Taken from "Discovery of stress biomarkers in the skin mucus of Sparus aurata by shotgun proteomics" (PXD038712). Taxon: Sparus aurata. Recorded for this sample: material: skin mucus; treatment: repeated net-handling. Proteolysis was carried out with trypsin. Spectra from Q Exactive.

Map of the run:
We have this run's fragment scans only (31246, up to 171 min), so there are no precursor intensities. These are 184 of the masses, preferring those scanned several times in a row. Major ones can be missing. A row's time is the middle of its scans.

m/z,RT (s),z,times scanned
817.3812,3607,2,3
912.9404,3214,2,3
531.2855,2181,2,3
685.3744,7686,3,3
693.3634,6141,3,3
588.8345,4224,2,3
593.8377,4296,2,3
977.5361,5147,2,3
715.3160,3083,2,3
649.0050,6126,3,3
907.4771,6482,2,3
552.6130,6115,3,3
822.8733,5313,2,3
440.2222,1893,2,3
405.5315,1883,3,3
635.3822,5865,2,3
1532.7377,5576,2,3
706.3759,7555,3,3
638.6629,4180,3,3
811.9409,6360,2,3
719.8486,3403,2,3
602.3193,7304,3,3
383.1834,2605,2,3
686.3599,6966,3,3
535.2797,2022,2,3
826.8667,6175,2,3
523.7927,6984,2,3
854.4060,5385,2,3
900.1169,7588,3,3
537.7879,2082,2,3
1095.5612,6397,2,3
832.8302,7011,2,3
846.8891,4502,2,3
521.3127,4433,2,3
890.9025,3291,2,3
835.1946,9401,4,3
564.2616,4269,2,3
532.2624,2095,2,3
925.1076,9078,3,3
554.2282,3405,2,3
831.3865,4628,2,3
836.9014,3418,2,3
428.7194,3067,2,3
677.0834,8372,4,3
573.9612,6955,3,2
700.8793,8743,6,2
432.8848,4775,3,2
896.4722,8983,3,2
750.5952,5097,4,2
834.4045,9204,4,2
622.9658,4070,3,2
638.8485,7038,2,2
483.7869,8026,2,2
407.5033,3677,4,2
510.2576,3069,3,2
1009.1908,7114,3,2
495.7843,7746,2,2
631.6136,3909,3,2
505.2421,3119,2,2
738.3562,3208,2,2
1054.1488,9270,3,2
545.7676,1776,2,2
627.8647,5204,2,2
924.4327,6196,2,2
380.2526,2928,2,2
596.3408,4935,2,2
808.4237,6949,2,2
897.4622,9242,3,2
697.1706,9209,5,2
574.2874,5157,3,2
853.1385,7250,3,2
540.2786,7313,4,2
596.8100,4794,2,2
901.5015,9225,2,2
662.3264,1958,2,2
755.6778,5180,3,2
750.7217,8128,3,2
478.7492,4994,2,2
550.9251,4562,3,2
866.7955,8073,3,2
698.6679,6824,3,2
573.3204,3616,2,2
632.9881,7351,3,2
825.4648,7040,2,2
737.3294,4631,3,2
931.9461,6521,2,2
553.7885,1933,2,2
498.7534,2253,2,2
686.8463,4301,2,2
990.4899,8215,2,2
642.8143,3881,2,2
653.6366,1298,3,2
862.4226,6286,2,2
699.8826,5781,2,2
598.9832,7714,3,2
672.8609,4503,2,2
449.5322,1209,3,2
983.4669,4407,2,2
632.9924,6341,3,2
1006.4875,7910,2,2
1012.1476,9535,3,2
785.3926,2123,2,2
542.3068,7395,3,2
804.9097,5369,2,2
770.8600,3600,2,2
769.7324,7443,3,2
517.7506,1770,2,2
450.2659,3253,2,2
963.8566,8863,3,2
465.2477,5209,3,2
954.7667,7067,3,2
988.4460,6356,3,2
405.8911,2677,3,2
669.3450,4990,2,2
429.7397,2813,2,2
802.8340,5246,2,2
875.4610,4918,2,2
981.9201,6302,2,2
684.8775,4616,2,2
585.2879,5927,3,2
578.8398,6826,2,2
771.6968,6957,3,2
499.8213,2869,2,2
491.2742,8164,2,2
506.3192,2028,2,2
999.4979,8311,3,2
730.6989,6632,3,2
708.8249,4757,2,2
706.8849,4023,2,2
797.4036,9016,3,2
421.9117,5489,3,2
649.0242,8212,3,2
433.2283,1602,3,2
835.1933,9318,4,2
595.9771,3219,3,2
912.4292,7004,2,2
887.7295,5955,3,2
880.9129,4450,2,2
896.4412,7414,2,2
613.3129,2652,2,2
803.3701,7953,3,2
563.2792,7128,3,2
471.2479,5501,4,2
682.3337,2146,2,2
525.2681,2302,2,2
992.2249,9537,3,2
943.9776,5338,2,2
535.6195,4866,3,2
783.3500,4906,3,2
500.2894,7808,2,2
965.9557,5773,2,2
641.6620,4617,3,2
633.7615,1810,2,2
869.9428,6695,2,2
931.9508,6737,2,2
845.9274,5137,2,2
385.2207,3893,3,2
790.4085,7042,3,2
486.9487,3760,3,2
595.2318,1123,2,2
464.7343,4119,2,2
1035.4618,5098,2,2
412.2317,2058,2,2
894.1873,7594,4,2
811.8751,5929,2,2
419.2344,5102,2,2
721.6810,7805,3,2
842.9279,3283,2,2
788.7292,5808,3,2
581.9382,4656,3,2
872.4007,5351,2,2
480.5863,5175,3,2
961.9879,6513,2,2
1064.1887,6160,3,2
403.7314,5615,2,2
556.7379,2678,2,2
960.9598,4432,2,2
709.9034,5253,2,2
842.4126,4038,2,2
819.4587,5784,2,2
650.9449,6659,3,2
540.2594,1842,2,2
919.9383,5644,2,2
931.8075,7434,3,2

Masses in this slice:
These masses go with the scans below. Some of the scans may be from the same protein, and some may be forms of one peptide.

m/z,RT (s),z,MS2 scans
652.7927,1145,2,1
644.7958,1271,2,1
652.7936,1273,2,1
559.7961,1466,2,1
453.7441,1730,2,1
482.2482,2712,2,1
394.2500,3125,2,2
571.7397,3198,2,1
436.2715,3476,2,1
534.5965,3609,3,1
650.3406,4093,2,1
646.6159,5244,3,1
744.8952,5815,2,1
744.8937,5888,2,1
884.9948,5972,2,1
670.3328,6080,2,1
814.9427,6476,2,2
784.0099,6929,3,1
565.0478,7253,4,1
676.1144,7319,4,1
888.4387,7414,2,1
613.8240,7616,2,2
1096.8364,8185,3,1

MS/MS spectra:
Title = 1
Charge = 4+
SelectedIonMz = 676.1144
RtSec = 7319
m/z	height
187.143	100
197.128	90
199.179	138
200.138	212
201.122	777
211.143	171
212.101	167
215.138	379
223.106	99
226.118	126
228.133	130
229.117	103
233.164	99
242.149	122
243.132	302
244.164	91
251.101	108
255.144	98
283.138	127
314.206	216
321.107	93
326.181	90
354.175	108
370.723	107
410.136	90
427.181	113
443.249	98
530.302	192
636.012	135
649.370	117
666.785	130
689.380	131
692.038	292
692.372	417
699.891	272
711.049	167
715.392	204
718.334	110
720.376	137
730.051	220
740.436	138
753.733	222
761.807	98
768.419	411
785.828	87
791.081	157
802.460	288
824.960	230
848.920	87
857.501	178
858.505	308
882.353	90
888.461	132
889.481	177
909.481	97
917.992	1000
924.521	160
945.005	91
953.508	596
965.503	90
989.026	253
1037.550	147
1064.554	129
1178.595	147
Sequence: SLLEAGGPAAGELHTAAQAQALAEIRR
P(correct): 99%
Fragment ions:
  649.370 y12^2
  699.891 y13^2 +T
  768.419 y14^2 +H
  824.960 y15^2 +L
  889.481 y16^2 +E
  917.992 y17^2 +G
  953.508 y18^2 +A
  636.012 y18^3
  989.026 y19^2 +A
  1037.550 y20^2 +P
  692.038 y20^3
  711.049 y21^3 +G
  730.051 y22^3 +G
  753.733 y23^3 +A
  201.122 b2 +SL
  314.206 b3 +L
  443.249 b4 +E
  740.436 y6-NH3
  370.723 y6-NH3^2
  909.481 y17-NH3^2
  945.005 y18-NH3^2
  212.101 int(GGP)
  215.138 int(LE-CO)
  226.118 int(GPA)
  243.132 int(LE)
  283.138 int(AGGP)
  692.372 y20^3+i

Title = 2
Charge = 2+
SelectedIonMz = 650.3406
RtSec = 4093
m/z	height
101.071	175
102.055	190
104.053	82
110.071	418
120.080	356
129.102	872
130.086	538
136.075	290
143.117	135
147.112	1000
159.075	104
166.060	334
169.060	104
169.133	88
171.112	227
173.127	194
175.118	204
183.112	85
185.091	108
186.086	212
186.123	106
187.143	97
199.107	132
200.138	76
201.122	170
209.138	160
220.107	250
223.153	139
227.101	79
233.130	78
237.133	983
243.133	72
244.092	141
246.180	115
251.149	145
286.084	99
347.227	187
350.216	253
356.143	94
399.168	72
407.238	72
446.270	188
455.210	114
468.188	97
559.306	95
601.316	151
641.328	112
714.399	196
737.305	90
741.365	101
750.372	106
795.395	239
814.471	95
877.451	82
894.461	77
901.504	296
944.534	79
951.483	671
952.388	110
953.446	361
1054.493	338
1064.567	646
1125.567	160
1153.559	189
Sequence: C(pyrocam)AALSVRPDTVK
P(correct): 70%
Fragment ions:
  147.112 y1 +K
  246.180 y2 +V
  347.227 y3 +T
  559.306 y5 +PD
  814.471 y7 +VR
  901.504 y8 +S
  286.084 b3 +C(pyrocam)AA
  399.168 b4 +L
  741.365 b7 +SVR
  953.446 b9 +PD
  1054.493 b10 +T
  1153.559 b11 +V
  129.102 y1-H2O
  130.086 y1-NH3
  468.188 b5-H2O
  1125.567 a11
  641.328 prec-H2O^2

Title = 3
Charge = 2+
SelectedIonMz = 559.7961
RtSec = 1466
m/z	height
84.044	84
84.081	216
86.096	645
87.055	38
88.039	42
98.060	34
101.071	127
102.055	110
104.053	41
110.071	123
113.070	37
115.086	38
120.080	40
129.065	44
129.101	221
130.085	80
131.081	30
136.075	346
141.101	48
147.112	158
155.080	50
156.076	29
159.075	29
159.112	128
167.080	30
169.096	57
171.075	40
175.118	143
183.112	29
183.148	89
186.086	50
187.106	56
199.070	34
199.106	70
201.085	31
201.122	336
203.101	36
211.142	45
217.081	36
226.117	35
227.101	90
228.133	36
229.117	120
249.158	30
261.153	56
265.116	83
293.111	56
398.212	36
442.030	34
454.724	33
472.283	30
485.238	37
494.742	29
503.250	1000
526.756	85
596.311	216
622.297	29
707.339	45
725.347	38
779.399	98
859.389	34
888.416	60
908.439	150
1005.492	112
Sequence: IPEYRPSEK
P(correct): 99%
Fragment ions:
  147.112 y1 +K
  779.399 y6
  908.439 y7 +E
  454.724 y7^2
  1005.492 y8 +P
  211.142 b2 +IP
  503.250 b4 +EY
  129.101 y1-H2O
  130.085 y1-NH3
  485.238 b4-H2O
  183.148 a2
  199.070 int(SE-H2O)
  199.106 int(PE-CO)
  217.081 int(SE)
  227.101 int(PE)
  265.116 int(EY-CO)
  293.111 int(EY)
  84.044 immonium E-H2O
  84.081 immonium K-NH3
  86.096 immonium L/I
  102.055 immonium E
  136.075 immonium Y

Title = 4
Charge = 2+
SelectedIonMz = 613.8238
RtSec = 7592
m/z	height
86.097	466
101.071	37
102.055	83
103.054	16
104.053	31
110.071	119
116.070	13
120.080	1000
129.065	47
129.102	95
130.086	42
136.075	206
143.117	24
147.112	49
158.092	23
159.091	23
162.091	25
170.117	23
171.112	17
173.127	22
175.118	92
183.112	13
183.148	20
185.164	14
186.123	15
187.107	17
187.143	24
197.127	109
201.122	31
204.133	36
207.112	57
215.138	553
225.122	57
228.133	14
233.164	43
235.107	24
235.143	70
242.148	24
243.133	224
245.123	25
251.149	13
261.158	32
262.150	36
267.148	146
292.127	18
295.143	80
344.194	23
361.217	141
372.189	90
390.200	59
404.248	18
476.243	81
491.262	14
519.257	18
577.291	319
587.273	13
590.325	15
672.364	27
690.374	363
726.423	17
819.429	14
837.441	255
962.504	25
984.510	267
Sequence: EIFFLTDVSR
P(correct): 99%
Fragment ions:
  175.118 y1 +R
  262.150 y2 +S
  361.217 y3 +V
  476.243 y4 +D
  577.291 y5 +T
  690.374 y6 +L
  837.441 y7 +F
  984.510 y8 +F
  243.133 b2 +EI
  390.200 b3 +F
  158.092 y1-NH3
  245.123 y2-NH3
  344.194 y3-NH3
  672.364 y6-H2O
  819.429 y7-H2O
  225.122 b2-H2O
  372.189 b3-H2O
  519.257 b4-H2O
  102.055 a1
  215.138 a2
  187.107 int(VS)
  233.164 int(IF-CO)
  261.158 int(IF)
  267.148 int(FF-CO)
  295.143 int(FF)
  86.097 immonium L/I
  120.080 immonium F

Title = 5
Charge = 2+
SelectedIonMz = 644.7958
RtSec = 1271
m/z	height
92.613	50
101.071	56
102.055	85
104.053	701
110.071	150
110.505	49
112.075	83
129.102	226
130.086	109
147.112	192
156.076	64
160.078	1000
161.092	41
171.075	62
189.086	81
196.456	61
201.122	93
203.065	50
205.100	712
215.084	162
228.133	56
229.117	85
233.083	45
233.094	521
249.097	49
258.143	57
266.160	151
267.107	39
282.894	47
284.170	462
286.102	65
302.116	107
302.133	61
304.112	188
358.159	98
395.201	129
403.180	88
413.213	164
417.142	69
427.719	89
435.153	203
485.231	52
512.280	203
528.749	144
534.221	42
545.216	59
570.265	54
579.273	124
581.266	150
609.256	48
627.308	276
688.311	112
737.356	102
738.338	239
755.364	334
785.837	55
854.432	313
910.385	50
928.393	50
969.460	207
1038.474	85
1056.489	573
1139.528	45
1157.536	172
Sequence: MTSDVQDVEHK
P(correct): 99%
Fragment ions:
  147.112 y1 +K
  284.170 y2 +H
  413.213 y3 +E
  512.280 y4 +V
  627.308 y5 +D
  755.364 y6 +Q
  854.432 y7 +V
  427.719 y7^2
  969.460 y8 +D
  485.231 y8^2
  1056.489 y9 +S
  528.749 y9^2
  1157.536 y10 +T
  579.273 y10^2
  233.094 b2 +MT
  435.153 b4 +SD
  534.221 b5 +V
  129.102 y1-H2O
  130.086 y1-NH3
  266.160 y2-H2O
  395.201 y3-H2O
  737.356 y6-H2O
  738.338 y6-NH3
  1038.474 y9-H2O
  1139.528 y10-H2O
  570.265 y10-H2O^2
  215.084 b2-H2O
  302.116 b3-H2O
  417.142 b4-H2O
  205.100 a2
  161.092 int(TS-CO)
  171.075 int(TS-H2O)
  189.086 int(TS)
  201.122 int(VE-CO)
  203.065 int(SD)
  228.133 int(VQ)
  229.117 int(VE)
  249.097 int(EH-H2O)
  267.107 int(EH)
  286.102 int(TSD-H2O)
  302.133 int(SDV)
  304.112 int(TSD)
  403.180 int(TSDV)
  101.071 immonium Q
  102.055 immonium E
  104.053 immonium M
  110.071 immonium H

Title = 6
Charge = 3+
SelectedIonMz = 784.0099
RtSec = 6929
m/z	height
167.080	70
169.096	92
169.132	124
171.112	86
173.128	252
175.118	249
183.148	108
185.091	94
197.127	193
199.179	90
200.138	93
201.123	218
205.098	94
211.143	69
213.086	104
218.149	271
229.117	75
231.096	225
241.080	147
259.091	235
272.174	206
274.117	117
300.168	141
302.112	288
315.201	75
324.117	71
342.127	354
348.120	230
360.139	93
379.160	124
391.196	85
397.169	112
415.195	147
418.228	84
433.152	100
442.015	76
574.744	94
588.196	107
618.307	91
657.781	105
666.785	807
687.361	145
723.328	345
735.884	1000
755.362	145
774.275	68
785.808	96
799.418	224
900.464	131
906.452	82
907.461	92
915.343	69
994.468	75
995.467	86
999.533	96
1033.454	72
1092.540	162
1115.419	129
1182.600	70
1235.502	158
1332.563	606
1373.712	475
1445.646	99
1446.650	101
Sequence: EETMDWILPSDYDHAEAEAK
P(correct): 99%
Fragment ions:
  218.149 y2 +AK
  418.228 y4 +AE
  618.307 y6 +AE
  755.362 y7 +H
  1033.454 y9 +YD
  574.744 y10^2 +D
  1235.502 y11 +S
  1332.563 y12 +P
  666.785 y12^2
  1445.646 y13 +L
  723.328 y13^2
  259.091 b2 +EE
  360.139 b3 +T
  200.138 y2-H2O
  201.123 y2-NH3
  657.781 y12-H2O^2
  241.080 b2-H2O
  342.127 b3-H2O
  588.196 b5-H2O
  774.275 b6-H2O
  231.096 a2
  348.120 int(TMD)
  415.195 int(DWI)
  433.152 int(MDW)
  1446.650 y13+i

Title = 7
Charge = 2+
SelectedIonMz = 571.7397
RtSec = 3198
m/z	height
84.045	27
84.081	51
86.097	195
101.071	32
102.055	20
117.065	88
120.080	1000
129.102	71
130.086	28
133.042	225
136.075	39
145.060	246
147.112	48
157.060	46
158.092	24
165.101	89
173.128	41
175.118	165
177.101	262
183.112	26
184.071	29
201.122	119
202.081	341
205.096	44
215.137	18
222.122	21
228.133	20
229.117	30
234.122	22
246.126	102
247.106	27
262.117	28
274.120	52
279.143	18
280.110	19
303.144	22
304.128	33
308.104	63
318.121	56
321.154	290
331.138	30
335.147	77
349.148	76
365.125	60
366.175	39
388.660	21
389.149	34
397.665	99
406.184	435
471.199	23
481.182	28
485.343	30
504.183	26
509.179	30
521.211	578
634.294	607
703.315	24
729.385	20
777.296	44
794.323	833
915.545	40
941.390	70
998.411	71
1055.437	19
Sequence: SGGFC(cam)LDAC(cam)R
P(correct): 99%
Fragment ions:
  175.118 y1 +R
  335.147 y2 +C(cam)
  406.184 y3 +A
  521.211 y4 +D
  634.294 y5 +L
  794.323 y6 +C(cam)
  397.665 y6^2
  941.390 y7 +F
  471.199 y7^2
  998.411 y8 +G
  1055.437 y9 +G
  145.060 b2 +SG
  202.081 b3 +G
  349.148 b4 +F
  509.179 b5 +C(cam)
  158.092 y1-NH3
  318.121 y2-NH3
  504.183 y4-NH3
  777.296 y6-NH3
  388.660 y6-H2O^2
  389.149 y6-NH3^2
  184.071 b3-H2O
  331.138 b4-H2O
  117.065 a2
  321.154 a4
  481.182 a5
  177.101 int(GF-CO)
  201.122 int(LD-CO)
  205.096 int(GF)
  229.117 int(LD)
  246.126 int(C(cam)L-CO)
  262.117 int(GGF)
  274.120 int(C(cam)L)
  280.110 int(FC(cam)-CO)
  308.104 int(FC(cam))
  365.125 int(GFC(cam))
  86.097 immonium L/I
  120.080 immonium F
  133.042 immonium C(cam)

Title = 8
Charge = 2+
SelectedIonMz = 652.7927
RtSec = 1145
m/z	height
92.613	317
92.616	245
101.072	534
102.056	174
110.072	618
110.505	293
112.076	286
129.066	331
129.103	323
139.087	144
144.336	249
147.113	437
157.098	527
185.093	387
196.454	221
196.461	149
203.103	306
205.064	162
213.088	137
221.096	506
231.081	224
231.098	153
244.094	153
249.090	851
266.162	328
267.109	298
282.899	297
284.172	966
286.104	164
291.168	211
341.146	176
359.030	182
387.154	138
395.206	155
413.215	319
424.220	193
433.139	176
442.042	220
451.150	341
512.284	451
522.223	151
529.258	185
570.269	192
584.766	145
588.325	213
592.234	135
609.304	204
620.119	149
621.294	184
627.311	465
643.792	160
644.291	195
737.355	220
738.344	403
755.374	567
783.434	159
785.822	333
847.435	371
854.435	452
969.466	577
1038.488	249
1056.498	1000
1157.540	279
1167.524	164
Against scan 5, this peptide measures about 15.99 Da heavier. Recurring here: that scan's y3, y4, y5, y6, y7, y8, y9 and y10. Moved by the same mass: that scan's b2 to 249.090, b4 to 451.150.
Sequence: M(ox)TSDVQDVEHK
P(correct): 99%
Fragment ions:
  147.113 y1 +K
  284.172 y2 +H
  413.215 y3 +E
  512.284 y4 +V
  627.311 y5 +D
  755.374 y6 +Q
  854.435 y7 +V
  969.466 y8 +D
  1056.498 y9 +S
  1157.540 y10 +T
  249.090 b2 +M(ox)T
  451.150 b4 +SD
  129.103 y1-H2O
  266.162 y2-H2O
  395.206 y3-H2O
  609.304 y5-H2O
  737.355 y6-H2O
  738.344 y6-NH3
  1038.488 y9-H2O
  570.269 y10-H2O^2
  185.093 b2-CH4SO
  231.081 b2-H2O
  387.154 b4-CH4SO
  433.139 b4-H2O
  221.096 a2
  643.792 prec-H2O^2
  244.094 int(QD)
  267.109 int(EH)
  101.072 immonium Q
  102.056 immonium E
  110.072 immonium H
  644.291 prec-H2O^2+i

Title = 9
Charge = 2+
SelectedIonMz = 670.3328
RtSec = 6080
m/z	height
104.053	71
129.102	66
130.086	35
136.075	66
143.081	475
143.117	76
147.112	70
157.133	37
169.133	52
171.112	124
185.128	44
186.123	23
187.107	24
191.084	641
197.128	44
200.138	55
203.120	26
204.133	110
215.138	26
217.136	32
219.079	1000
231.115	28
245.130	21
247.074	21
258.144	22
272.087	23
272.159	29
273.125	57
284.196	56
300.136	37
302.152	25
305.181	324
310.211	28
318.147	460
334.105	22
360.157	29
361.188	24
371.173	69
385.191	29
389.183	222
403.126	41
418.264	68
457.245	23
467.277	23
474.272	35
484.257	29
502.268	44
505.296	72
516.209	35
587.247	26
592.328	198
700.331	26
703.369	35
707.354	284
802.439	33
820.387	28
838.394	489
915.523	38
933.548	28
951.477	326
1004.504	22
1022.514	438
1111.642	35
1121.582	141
Sequence: SMVALMDSSITGK
P(correct): 99%
Fragment ions:
  147.112 y1 +K
  204.133 y2 +G
  305.181 y3 +T
  418.264 y4 +I
  505.296 y5 +S
  592.328 y6 +S
  707.354 y7 +D
  838.394 y8 +M
  951.477 y9 +L
  1022.514 y10 +A
  1121.582 y11 +V
  219.079 b2 +SM
  318.147 b3 +V
  389.183 b4 +A
  502.268 b5 +L
  129.102 y1-H2O
  130.086 y1-NH3
  186.123 y2-H2O
  187.107 y2-NH3
  820.387 y8-H2O
  1004.504 y10-H2O
  300.136 b3-H2O
  371.173 b4-H2O
  484.257 b5-H2O
  191.084 a2
  361.188 a4
  474.272 a5
  143.117 int(VA-CO)
  157.133 int(AL-CO)
  171.112 int(VA)
  185.128 int(AL)
  197.128 int(IT-H2O)
  203.120 int(MV-CO)
  215.138 int(IT)
  217.136 int(LM-CO)
  231.115 int(MV)
  245.130 int(LM)
  247.074 int(MD)
  272.159 int(ITG)
  284.196 int(VAL)
  302.152 int(MVA)
  334.105 int(MDS)
  360.157 int(LMD)
  104.053 immonium M

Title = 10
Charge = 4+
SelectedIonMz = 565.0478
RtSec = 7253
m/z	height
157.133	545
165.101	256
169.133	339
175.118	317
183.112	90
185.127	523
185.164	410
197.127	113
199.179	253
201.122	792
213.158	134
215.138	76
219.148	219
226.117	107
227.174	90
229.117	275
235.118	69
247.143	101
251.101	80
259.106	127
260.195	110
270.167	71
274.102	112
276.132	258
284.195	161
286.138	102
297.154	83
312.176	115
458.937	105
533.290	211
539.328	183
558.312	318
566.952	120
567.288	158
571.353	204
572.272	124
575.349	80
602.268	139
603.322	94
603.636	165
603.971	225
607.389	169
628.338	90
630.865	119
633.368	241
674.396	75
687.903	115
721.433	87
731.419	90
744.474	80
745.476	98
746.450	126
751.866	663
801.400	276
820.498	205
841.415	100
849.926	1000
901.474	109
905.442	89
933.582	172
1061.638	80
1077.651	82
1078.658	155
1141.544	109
Sequence: ALVFQPVSQLRDETDFVHR
P(correct): 90%
Fragment ions:
  175.118 y1 +R
  312.176 y2 +H
  558.312 y4 +FV
  751.866 y12^2
  801.400 y13^2 +V
  849.926 y14^2 +P
  566.952 y14^3
  185.127 b2 +AL
  284.195 b3 +V
  905.442 y15-NH3^2
  157.133 a2
  567.288 y14^3+i
Likely co-fragmented peptide: VLSGEFQIVNPHLLK (3+, m/z 565.33): b2 213.158, y2 260.195, y5 607.389, y6 721.433, y7 820.498, y8 933.582, y9 1061.638

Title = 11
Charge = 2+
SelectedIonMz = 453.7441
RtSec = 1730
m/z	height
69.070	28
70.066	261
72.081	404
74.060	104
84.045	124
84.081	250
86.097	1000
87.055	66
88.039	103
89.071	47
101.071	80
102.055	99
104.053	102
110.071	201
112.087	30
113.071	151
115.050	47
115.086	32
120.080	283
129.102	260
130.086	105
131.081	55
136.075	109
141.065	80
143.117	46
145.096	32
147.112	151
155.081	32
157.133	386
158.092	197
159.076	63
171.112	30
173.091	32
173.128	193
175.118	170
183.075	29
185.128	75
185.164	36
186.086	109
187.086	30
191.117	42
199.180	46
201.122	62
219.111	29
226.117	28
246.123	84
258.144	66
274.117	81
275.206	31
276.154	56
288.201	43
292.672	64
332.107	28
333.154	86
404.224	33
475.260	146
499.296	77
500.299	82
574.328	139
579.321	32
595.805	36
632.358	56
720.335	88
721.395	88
Sequence: NAFVAAGTR
P(correct): 99%
Fragment ions:
  175.118 y1 +R
  404.224 y4 +AGT
  475.260 y5 +A
  574.328 y6 +V
  721.395 y7 +F
  186.086 b2 +NA
  333.154 b3 +F
  87.055 a1
  158.092 a2
  72.081 immonium V
  74.060 immonium T
  112.087 immonium R-NH3
  120.080 immonium F

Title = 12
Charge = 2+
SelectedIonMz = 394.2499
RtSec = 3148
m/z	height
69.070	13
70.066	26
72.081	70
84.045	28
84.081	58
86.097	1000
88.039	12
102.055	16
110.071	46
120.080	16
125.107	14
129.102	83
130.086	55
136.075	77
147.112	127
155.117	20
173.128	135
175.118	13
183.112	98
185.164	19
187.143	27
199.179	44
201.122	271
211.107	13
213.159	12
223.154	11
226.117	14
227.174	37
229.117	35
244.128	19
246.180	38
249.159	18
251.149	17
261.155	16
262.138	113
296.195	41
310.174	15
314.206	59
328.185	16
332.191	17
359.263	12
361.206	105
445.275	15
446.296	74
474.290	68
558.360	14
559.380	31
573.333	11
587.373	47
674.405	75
Sequence: LSIIVDK
P(correct): 95%
Fragment ions:
  147.112 y1 +K
  262.138 y2 +D
  361.206 y3 +V
  474.290 y4 +I
  587.373 y5 +I
  674.405 y6 +S
  201.122 b2 +LS
  314.206 b3 +I
  129.102 y1-H2O
  130.086 y1-NH3
  244.128 y2-H2O
  183.112 b2-H2O
  296.195 b3-H2O
  173.128 a2
  185.164 int(IV-CO)
  199.179 int(II-CO)
  213.159 int(IV)
  227.174 int(II)
  328.185 int(IVD)
  72.081 immonium V
  84.081 immonium K-NH3
  86.097 immonium L/I
  88.039 immonium D

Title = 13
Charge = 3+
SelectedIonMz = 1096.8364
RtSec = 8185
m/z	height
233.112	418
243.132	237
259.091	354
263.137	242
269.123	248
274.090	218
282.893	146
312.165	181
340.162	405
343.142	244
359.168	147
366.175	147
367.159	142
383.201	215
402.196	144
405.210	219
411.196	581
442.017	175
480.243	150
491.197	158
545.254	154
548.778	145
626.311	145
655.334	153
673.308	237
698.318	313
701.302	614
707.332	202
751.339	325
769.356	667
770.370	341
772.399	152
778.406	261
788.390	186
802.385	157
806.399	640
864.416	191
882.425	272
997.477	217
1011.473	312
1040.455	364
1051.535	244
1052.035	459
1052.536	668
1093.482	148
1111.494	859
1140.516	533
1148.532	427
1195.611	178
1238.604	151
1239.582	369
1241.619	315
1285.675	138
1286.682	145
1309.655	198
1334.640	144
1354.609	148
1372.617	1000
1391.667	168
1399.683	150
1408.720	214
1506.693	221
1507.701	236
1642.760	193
Sequence: LYQSTGGVPGGMPGGFPGGGAAPGGGASSGPTIEEVD
P(correct): 90%
Fragment ions:
  233.112 y2 +VD
  491.197 y4 +EE
  802.385 y7 +PTI
  1372.617 y15
  405.210 b3 +LYQ
  707.332 b7
  806.399 b8 +V
  1148.532 b12
  1506.693 b16
  1354.609 y15-H2O
  788.390 b8-H2O
  1642.760 b18-H2O
  778.406 a8
  269.123 int(PGGG)
  340.162 int(PGGGA)
  343.142 int(PGGM)
  359.168 int(PGGF)
  411.196 int(PGGGAA)
  1507.701 b16+i

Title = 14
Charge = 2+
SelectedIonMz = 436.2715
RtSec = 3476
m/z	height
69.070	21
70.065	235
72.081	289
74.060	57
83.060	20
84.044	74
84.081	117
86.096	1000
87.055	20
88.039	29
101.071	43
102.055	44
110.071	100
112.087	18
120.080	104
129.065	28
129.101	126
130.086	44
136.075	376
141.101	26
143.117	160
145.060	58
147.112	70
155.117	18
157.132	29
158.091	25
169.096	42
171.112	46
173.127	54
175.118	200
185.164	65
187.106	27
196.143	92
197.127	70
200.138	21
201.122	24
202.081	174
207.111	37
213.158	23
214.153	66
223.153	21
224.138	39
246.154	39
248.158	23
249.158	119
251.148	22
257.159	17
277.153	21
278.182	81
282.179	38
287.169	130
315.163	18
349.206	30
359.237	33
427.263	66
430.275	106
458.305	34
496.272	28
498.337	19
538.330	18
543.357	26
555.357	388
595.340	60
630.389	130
Sequence: QLSIAIAR
P(correct): 99%
Fragment ions:
  175.118 y1 +R
  246.154 y2 +A
  359.237 y3 +I
  430.275 y4 +A
  543.357 y5 +I
  630.389 y6 +S
  158.091 y1-NH3
  224.138 b2-H2O
  496.272 b5-NH3
  101.071 a1
  214.153 a2
  427.263 prec-H2O^2
  84.044 immonium Q-NH3
  86.096 immonium L/I
  112.087 immonium R-NH3

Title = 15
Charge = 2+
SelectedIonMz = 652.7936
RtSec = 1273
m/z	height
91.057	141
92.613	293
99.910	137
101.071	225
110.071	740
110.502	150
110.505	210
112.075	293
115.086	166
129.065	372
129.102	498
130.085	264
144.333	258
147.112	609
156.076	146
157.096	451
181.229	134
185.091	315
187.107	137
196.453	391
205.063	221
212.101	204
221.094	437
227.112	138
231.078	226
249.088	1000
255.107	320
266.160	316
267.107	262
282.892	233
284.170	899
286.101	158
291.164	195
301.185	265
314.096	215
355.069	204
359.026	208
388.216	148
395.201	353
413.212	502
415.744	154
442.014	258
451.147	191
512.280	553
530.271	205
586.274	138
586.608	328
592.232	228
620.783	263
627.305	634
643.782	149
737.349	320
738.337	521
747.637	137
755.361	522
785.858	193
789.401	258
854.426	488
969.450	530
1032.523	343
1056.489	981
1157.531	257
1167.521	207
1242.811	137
The same precursor as scan 8, but 2 min later. Recurring here: that scan's y3, y4, y5, y6, y7, y8, y9 and y10.
Sequence: M(ox)TSDVQDVEHK
P(correct): 99%
Fragment ions:
  147.112 y1 +K
  284.170 y2 +H
  413.212 y3 +E
  512.280 y4 +V
  627.305 y5 +D
  755.361 y6 +Q
  854.426 y7 +V
  969.450 y8 +D
  1056.489 y9 +S
  1157.531 y10 +T
  249.088 b2 +M(ox)T
  451.147 b4 +SD
  129.102 y1-H2O
  130.085 y1-NH3
  266.160 y2-H2O
  395.201 y3-H2O
  737.349 y6-H2O
  738.337 y6-NH3
  185.091 b2-CH4SO
  231.078 b2-H2O
  221.094 a2
  643.782 prec-H2O^2
  267.107 int(EH)
  101.071 immonium Q
  110.071 immonium H

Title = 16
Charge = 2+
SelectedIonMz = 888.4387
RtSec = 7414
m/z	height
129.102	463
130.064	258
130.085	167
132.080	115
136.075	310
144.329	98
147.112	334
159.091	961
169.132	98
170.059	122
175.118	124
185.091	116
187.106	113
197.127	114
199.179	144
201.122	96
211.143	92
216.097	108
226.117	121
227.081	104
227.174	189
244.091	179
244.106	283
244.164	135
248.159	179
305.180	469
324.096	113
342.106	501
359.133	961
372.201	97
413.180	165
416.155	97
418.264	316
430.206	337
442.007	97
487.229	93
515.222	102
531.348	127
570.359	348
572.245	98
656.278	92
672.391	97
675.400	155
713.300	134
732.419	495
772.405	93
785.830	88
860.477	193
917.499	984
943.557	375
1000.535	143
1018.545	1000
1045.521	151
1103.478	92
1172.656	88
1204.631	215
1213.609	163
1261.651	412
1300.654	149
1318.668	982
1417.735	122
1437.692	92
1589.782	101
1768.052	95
Sequence: WGDVGGWTGQGGSLLGTK
P(correct): 99%
Fragment ions:
  147.112 y1 +K
  248.159 y2 +T
  305.180 y3 +G
  418.264 y4 +L
  531.348 y5 +L
  675.400 y7 +GS
  732.419 y8 +G
  860.477 y9 +Q
  917.499 y10 +G
  1018.545 y11 +T
  1204.631 y12 +W
  1261.651 y13 +G
  1318.668 y14 +G
  1417.735 y15 +V
  1589.782 y17 +GD
  244.106 b2 +WG
  359.133 b3 +D
  515.222 b5 +VG
  572.245 b6 +G
  129.102 y1-H2O
  130.085 y1-NH3
  1000.535 y11-H2O
  1300.654 y14-H2O
  487.229 a5
  199.179 int(LL-CO)
  201.122 int(SL)
  227.174 int(LL)
  159.091 immonium W

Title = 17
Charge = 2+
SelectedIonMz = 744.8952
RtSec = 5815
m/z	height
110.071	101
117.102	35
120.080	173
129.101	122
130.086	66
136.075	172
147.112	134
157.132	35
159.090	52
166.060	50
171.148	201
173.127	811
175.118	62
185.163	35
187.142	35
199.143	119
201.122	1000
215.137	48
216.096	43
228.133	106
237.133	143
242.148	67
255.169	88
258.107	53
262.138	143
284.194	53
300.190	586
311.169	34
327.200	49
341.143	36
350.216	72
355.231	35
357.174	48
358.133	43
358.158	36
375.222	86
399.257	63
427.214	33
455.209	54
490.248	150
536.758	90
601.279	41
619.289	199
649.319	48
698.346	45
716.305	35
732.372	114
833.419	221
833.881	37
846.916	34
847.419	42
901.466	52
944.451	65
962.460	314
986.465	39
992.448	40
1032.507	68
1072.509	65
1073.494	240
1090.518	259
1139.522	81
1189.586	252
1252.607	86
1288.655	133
Sequence: SIVVQETIEDIDK
P(correct): 99%
Fragment ions:
  147.112 y1 +K
  262.138 y2 +D
  375.222 y3 +I
  490.248 y4 +D
  619.289 y5 +E
  732.372 y6 +I
  833.419 y7 +T
  962.460 y8 +E
  1090.518 y9 +Q
  1189.586 y10 +V
  1288.655 y11 +V
  201.122 b2 +SI
  300.190 b3 +V
  399.257 b4 +V
  129.101 y1-H2O
  130.086 y1-NH3
  601.279 y5-H2O
  944.451 y8-H2O
  1072.509 y9-H2O
  1073.494 y9-NH3
  536.758 y9-H2O^2
  173.127 a2
  171.148 int(VV-CO)
  187.142 int(TI-CO)
  199.143 int(VV)
  215.137 int(TI)
  228.133 int(VQ)
  258.107 int(QE)
  327.200 int(VVQ)
  357.174 int(VQE)
  358.158 int(IED)

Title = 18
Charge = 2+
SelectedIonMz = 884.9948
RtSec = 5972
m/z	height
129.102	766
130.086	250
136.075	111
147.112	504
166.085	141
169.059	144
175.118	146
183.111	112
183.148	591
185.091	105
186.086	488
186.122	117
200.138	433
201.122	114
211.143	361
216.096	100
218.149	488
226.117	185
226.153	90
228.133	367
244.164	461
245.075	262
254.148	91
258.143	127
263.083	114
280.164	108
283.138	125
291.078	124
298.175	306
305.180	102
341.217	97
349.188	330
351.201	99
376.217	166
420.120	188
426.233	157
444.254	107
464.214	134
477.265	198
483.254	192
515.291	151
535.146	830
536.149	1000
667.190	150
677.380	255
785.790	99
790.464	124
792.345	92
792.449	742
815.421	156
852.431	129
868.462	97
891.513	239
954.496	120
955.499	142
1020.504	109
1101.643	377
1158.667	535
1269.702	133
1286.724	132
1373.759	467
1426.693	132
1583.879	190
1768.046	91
Sequence: GQPLSQGPITLSLTTQK
P(correct): 99%
Fragment ions:
  147.112 y1 +K
  376.217 y3 +TQ
  477.265 y4 +T
  677.380 y6 +SL
  790.464 y7 +L
  891.513 y8 +T
  1101.643 y10 +PI
  1158.667 y11 +G
  1286.724 y12 +Q
  1373.759 y13 +S
  1583.879 y15 +PL
  792.449 y15^2
  186.086 b2 +GQ
  283.138 b3 +P
  483.254 b5 +LS
  129.102 y1-H2O
  130.086 y1-NH3
  258.143 y2-NH3
  1269.702 y12-NH3
  169.059 b2-NH3
  280.164 int(PLS-H2O)
  298.175 int(PLS)
  426.233 int(QPLS)

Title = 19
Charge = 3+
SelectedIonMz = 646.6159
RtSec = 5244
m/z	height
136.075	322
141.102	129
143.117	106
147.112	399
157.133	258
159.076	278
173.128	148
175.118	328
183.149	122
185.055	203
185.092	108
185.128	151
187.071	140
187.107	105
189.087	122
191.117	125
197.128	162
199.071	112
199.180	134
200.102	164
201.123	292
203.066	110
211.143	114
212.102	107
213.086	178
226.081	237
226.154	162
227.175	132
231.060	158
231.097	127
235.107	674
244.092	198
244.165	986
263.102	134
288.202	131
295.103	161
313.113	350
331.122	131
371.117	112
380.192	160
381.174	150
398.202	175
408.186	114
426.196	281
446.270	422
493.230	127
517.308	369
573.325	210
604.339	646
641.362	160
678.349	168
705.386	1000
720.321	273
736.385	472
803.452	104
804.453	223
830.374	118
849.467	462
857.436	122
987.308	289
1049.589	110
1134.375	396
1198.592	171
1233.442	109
Sequence: DDDSNGHMDFVTSASALR
P(correct): 99%
Fragment ions:
  175.118 y1 +R
  288.202 y2 +L
  446.270 y4 +SA
  517.308 y5 +A
  604.339 y6 +S
  705.386 y7 +T
  804.453 y8 +V
  231.060 b2 +DD
  987.308 b9
  1134.375 b10 +F
  1233.442 b11 +V
  203.066 a2
Likely co-fragmented peptide: ENSLLYSEIPK (2+, m/z 646.84): y1 147.112, b2 244.092, y2 244.165, b3 331.122, y5 573.325, y6 736.385, y7 849.467, y9 1049.589

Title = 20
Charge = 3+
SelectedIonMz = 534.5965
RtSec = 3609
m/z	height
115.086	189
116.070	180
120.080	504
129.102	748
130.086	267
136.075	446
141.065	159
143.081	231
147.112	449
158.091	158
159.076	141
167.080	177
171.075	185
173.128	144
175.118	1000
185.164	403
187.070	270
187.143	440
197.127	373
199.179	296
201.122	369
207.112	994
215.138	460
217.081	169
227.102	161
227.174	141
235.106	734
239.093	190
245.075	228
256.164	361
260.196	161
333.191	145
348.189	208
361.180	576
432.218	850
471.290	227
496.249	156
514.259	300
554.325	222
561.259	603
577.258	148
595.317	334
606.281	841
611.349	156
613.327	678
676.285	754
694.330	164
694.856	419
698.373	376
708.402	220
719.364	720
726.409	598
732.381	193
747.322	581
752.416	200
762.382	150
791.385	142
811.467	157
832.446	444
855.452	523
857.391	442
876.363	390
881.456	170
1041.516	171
Sequence: EIRDVLEADEAGER
P(correct): 99%
Fragment ions:
  175.118 y1 +R
  361.180 y3 +GE
  432.218 y4 +A
  561.259 y5 +E
  676.285 y6 +D
  747.322 y7 +A
  876.363 y8 +E
  514.259 b4
  613.327 b5 +V
  726.409 b6 +L
  855.452 b7 +E
  1041.516 b9 +AD
  158.091 y1-NH3
  496.249 b4-H2O
  595.317 b5-H2O
  708.402 b6-H2O
  215.138 a2

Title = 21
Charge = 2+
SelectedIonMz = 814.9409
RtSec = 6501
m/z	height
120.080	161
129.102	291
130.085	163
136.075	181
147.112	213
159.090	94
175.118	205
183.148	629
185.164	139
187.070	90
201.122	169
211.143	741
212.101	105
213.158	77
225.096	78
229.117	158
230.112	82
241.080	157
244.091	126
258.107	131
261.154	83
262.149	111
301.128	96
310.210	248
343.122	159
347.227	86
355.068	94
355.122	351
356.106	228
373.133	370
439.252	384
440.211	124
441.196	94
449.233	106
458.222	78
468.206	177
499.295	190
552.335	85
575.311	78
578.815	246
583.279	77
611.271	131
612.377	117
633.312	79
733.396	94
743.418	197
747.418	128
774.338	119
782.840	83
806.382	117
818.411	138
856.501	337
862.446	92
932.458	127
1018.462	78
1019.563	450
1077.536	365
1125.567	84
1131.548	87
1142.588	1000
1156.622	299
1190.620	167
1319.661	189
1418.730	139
Sequence: PLVEISQDGETLSIK
P(correct): 99%
Fragment ions:
  147.112 y1 +K
  347.227 y3 +SI
  747.418 y7
  862.446 y8 +D
  1077.536 y10 +SQ
  1190.620 y11 +I
  1319.661 y12 +E
  1418.730 y13 +V
  211.143 b2 +PL
  310.210 b3 +V
  439.252 b4 +E
  552.335 b5 +I
  129.102 y1-H2O
  130.085 y1-NH3
  183.148 a2
  458.222 int(EISQ)

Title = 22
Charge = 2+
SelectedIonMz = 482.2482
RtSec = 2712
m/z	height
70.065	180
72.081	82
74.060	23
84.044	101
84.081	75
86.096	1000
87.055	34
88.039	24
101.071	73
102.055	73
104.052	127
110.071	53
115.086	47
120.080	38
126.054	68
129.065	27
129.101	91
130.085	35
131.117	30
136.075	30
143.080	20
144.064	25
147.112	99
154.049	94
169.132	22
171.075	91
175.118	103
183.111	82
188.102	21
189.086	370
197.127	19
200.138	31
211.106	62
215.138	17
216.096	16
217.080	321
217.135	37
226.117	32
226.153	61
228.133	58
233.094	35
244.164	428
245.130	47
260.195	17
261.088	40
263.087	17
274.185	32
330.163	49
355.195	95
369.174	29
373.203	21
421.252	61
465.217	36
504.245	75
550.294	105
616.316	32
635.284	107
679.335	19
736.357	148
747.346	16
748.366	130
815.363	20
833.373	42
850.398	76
Sequence: LNGEEFVR
P(correct): 99%
Fragment ions:
  175.118 y1 +R
  274.185 y2 +V
  421.252 y3 +F
  550.294 y4 +E
  679.335 y5 +E
  736.357 y6 +G
  850.398 y7 +N
  228.133 b2 +LN
  833.373 y7-NH3
  211.106 b2-NH3
  200.138 a2
  72.081 immonium V
  84.044 immonium E-H2O
  86.096 immonium L/I
  87.055 immonium N
  102.055 immonium E
  120.080 immonium F
Likely co-fragmented peptide: SELMMEPK (2+, m/z 482.73): y1 147.112, b2 217.080, y2 244.164, b3 330.163, y3 373.203, y4 504.245, y5 635.284, y6 748.366

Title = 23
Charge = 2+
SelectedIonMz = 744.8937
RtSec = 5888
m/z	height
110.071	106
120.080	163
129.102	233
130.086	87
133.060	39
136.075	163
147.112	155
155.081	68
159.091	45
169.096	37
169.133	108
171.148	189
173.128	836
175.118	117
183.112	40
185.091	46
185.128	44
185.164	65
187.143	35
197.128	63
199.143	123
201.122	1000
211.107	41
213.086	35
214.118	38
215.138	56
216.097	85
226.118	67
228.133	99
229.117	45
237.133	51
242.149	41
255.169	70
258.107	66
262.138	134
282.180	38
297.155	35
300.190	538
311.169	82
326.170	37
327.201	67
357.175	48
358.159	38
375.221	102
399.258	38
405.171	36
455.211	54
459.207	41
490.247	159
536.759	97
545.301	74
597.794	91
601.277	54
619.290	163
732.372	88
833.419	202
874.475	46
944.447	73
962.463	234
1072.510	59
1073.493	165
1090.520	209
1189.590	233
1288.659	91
The same precursor as scan 17. Recurring here: scan 17's y4, y5, y6, y7, y8, y9, y10 and y11.
Sequence: SIVVQETIEDIDK
P(correct): 99%
Fragment ions:
  147.112 y1 +K
  262.138 y2 +D
  375.221 y3 +I
  490.247 y4 +D
  619.290 y5 +E
  732.372 y6 +I
  833.419 y7 +T
  962.463 y8 +E
  1090.520 y9 +Q
  1189.590 y10 +V
  1288.659 y11 +V
  201.122 b2 +SI
  300.190 b3 +V
  399.258 b4 +V
  129.102 y1-H2O
  130.086 y1-NH3
  601.277 y5-H2O
  944.447 y8-H2O
  1072.510 y9-H2O
  1073.493 y9-NH3
  536.759 y9-H2O^2
  183.112 b2-H2O
  282.180 b3-H2O
  173.128 a2
  171.148 int(VV-CO)
  187.143 int(TI-CO)
  197.128 int(TI-H2O)
  199.143 int(VV)
  215.138 int(TI)
  228.133 int(VQ)
  229.117 int(DI)
  258.107 int(QE)
  327.201 int(VVQ)
  357.175 int(VQE)
  358.159 int(IED)
  459.207 int(TIED)

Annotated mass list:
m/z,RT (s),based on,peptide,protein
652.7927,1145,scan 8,M(ox)TSDVQDVEHK,Calpain-1 catalytic subunit-like (A0A671WT99)
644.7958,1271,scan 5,MTSDVQDVEHK,Calpain-1 catalytic subunit-like (A0A671WT99)
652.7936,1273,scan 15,M(ox)TSDVQDVEHK,Calpain-1 catalytic subunit-like (A0A671WT99)
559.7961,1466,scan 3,IPEYRPSEK,UBA6
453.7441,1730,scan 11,NAFVAAGTR,Calpain-1 catalytic subunit-like (A0A671WT99)
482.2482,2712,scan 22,LNGEEFVR,Calpain-1 catalytic subunit-like (A0A671WT99)
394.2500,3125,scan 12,LSIIVDK,CALU
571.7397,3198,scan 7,SGGFC(cam)LDAC(cam)R,Calpain-1 catalytic subunit-like (A0A671WT99)
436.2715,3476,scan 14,QLSIAIAR,PTPN23
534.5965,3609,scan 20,EIRDVLEADEAGER,PTPN23
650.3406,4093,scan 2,C(pyrocam)AALSVRPDTVK (uncertain),"PTPN23, if the peptide is right"
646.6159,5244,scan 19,DDDSNGHMDFVTSASALR,UBA6
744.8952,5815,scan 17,SIVVQETIEDIDK,CALU
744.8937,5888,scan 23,SIVVQETIEDIDK,CALU
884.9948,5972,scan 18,GQPLSQGPITLSLTTQK,PTPN23
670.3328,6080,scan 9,SMVALMDSSITGK,Calpain-1 catalytic subunit-like (A0A671WT99)
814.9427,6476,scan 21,PLVEISQDGETLSIK,CRABP2
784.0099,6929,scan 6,EETMDWILPSDYDHAEAEAK,CALU
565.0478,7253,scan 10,ALVFQPVSQLRDETDFVHR,PFKP
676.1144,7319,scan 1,SLLEAGGPAAGELHTAAQAQALAEIRR,PTPN23
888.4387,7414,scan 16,WGDVGGWTGQGGSLLGTK,PFKP
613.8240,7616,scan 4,EIFFLTDVSR,Calpain-1 catalytic subunit-like (A0A671WT99)
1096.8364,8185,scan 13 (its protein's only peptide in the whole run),LYQSTGGVPGGMPGGFPGGGAAPGGGASSGPTIEEVD,HSPA8 (rests on one peptide)

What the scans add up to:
- Scans 1, 14, 18 and 20: 4 peptides of Tyrosine-protein phosphatase non-receptor type 23 (PTPN23, A0A671VJB7). These scans cover residues 458-498, 1473-1480 and 1573-1589 of its 1940 residues. Scan 2 may belong here too.
- Scans 3 and 19: 2 peptides of Ubiquitin-like modifier-activating enzyme 6 (UBA6, A0A671UEJ7). These scans cover residues 747-755 and 812-829 of its 1014 residues.
- Scans 4, 5, 7, 8, 9, 11, 15 and 22: 6 peptides of Calpain-1 catalytic subunit-like (LOC115565931, A0A671WT99). These scans cover residues 520-530, 564-594, 604-613 and 624-632 of its 694 residues.
- Scans 6, 12, 17 and 23: 3 peptides of Calumenin a (CALU, A0A671UDV4). These scans cover residues 73-79, 190-202 and 252-271 of its 315 residues.
- Scans 10 and 16: 2 peptides of ATP-dependent 6-phosphofructokinase (PFKP, A0A671Z1C6). These scans cover residues 462-479 and 777-795 of its 844 residues.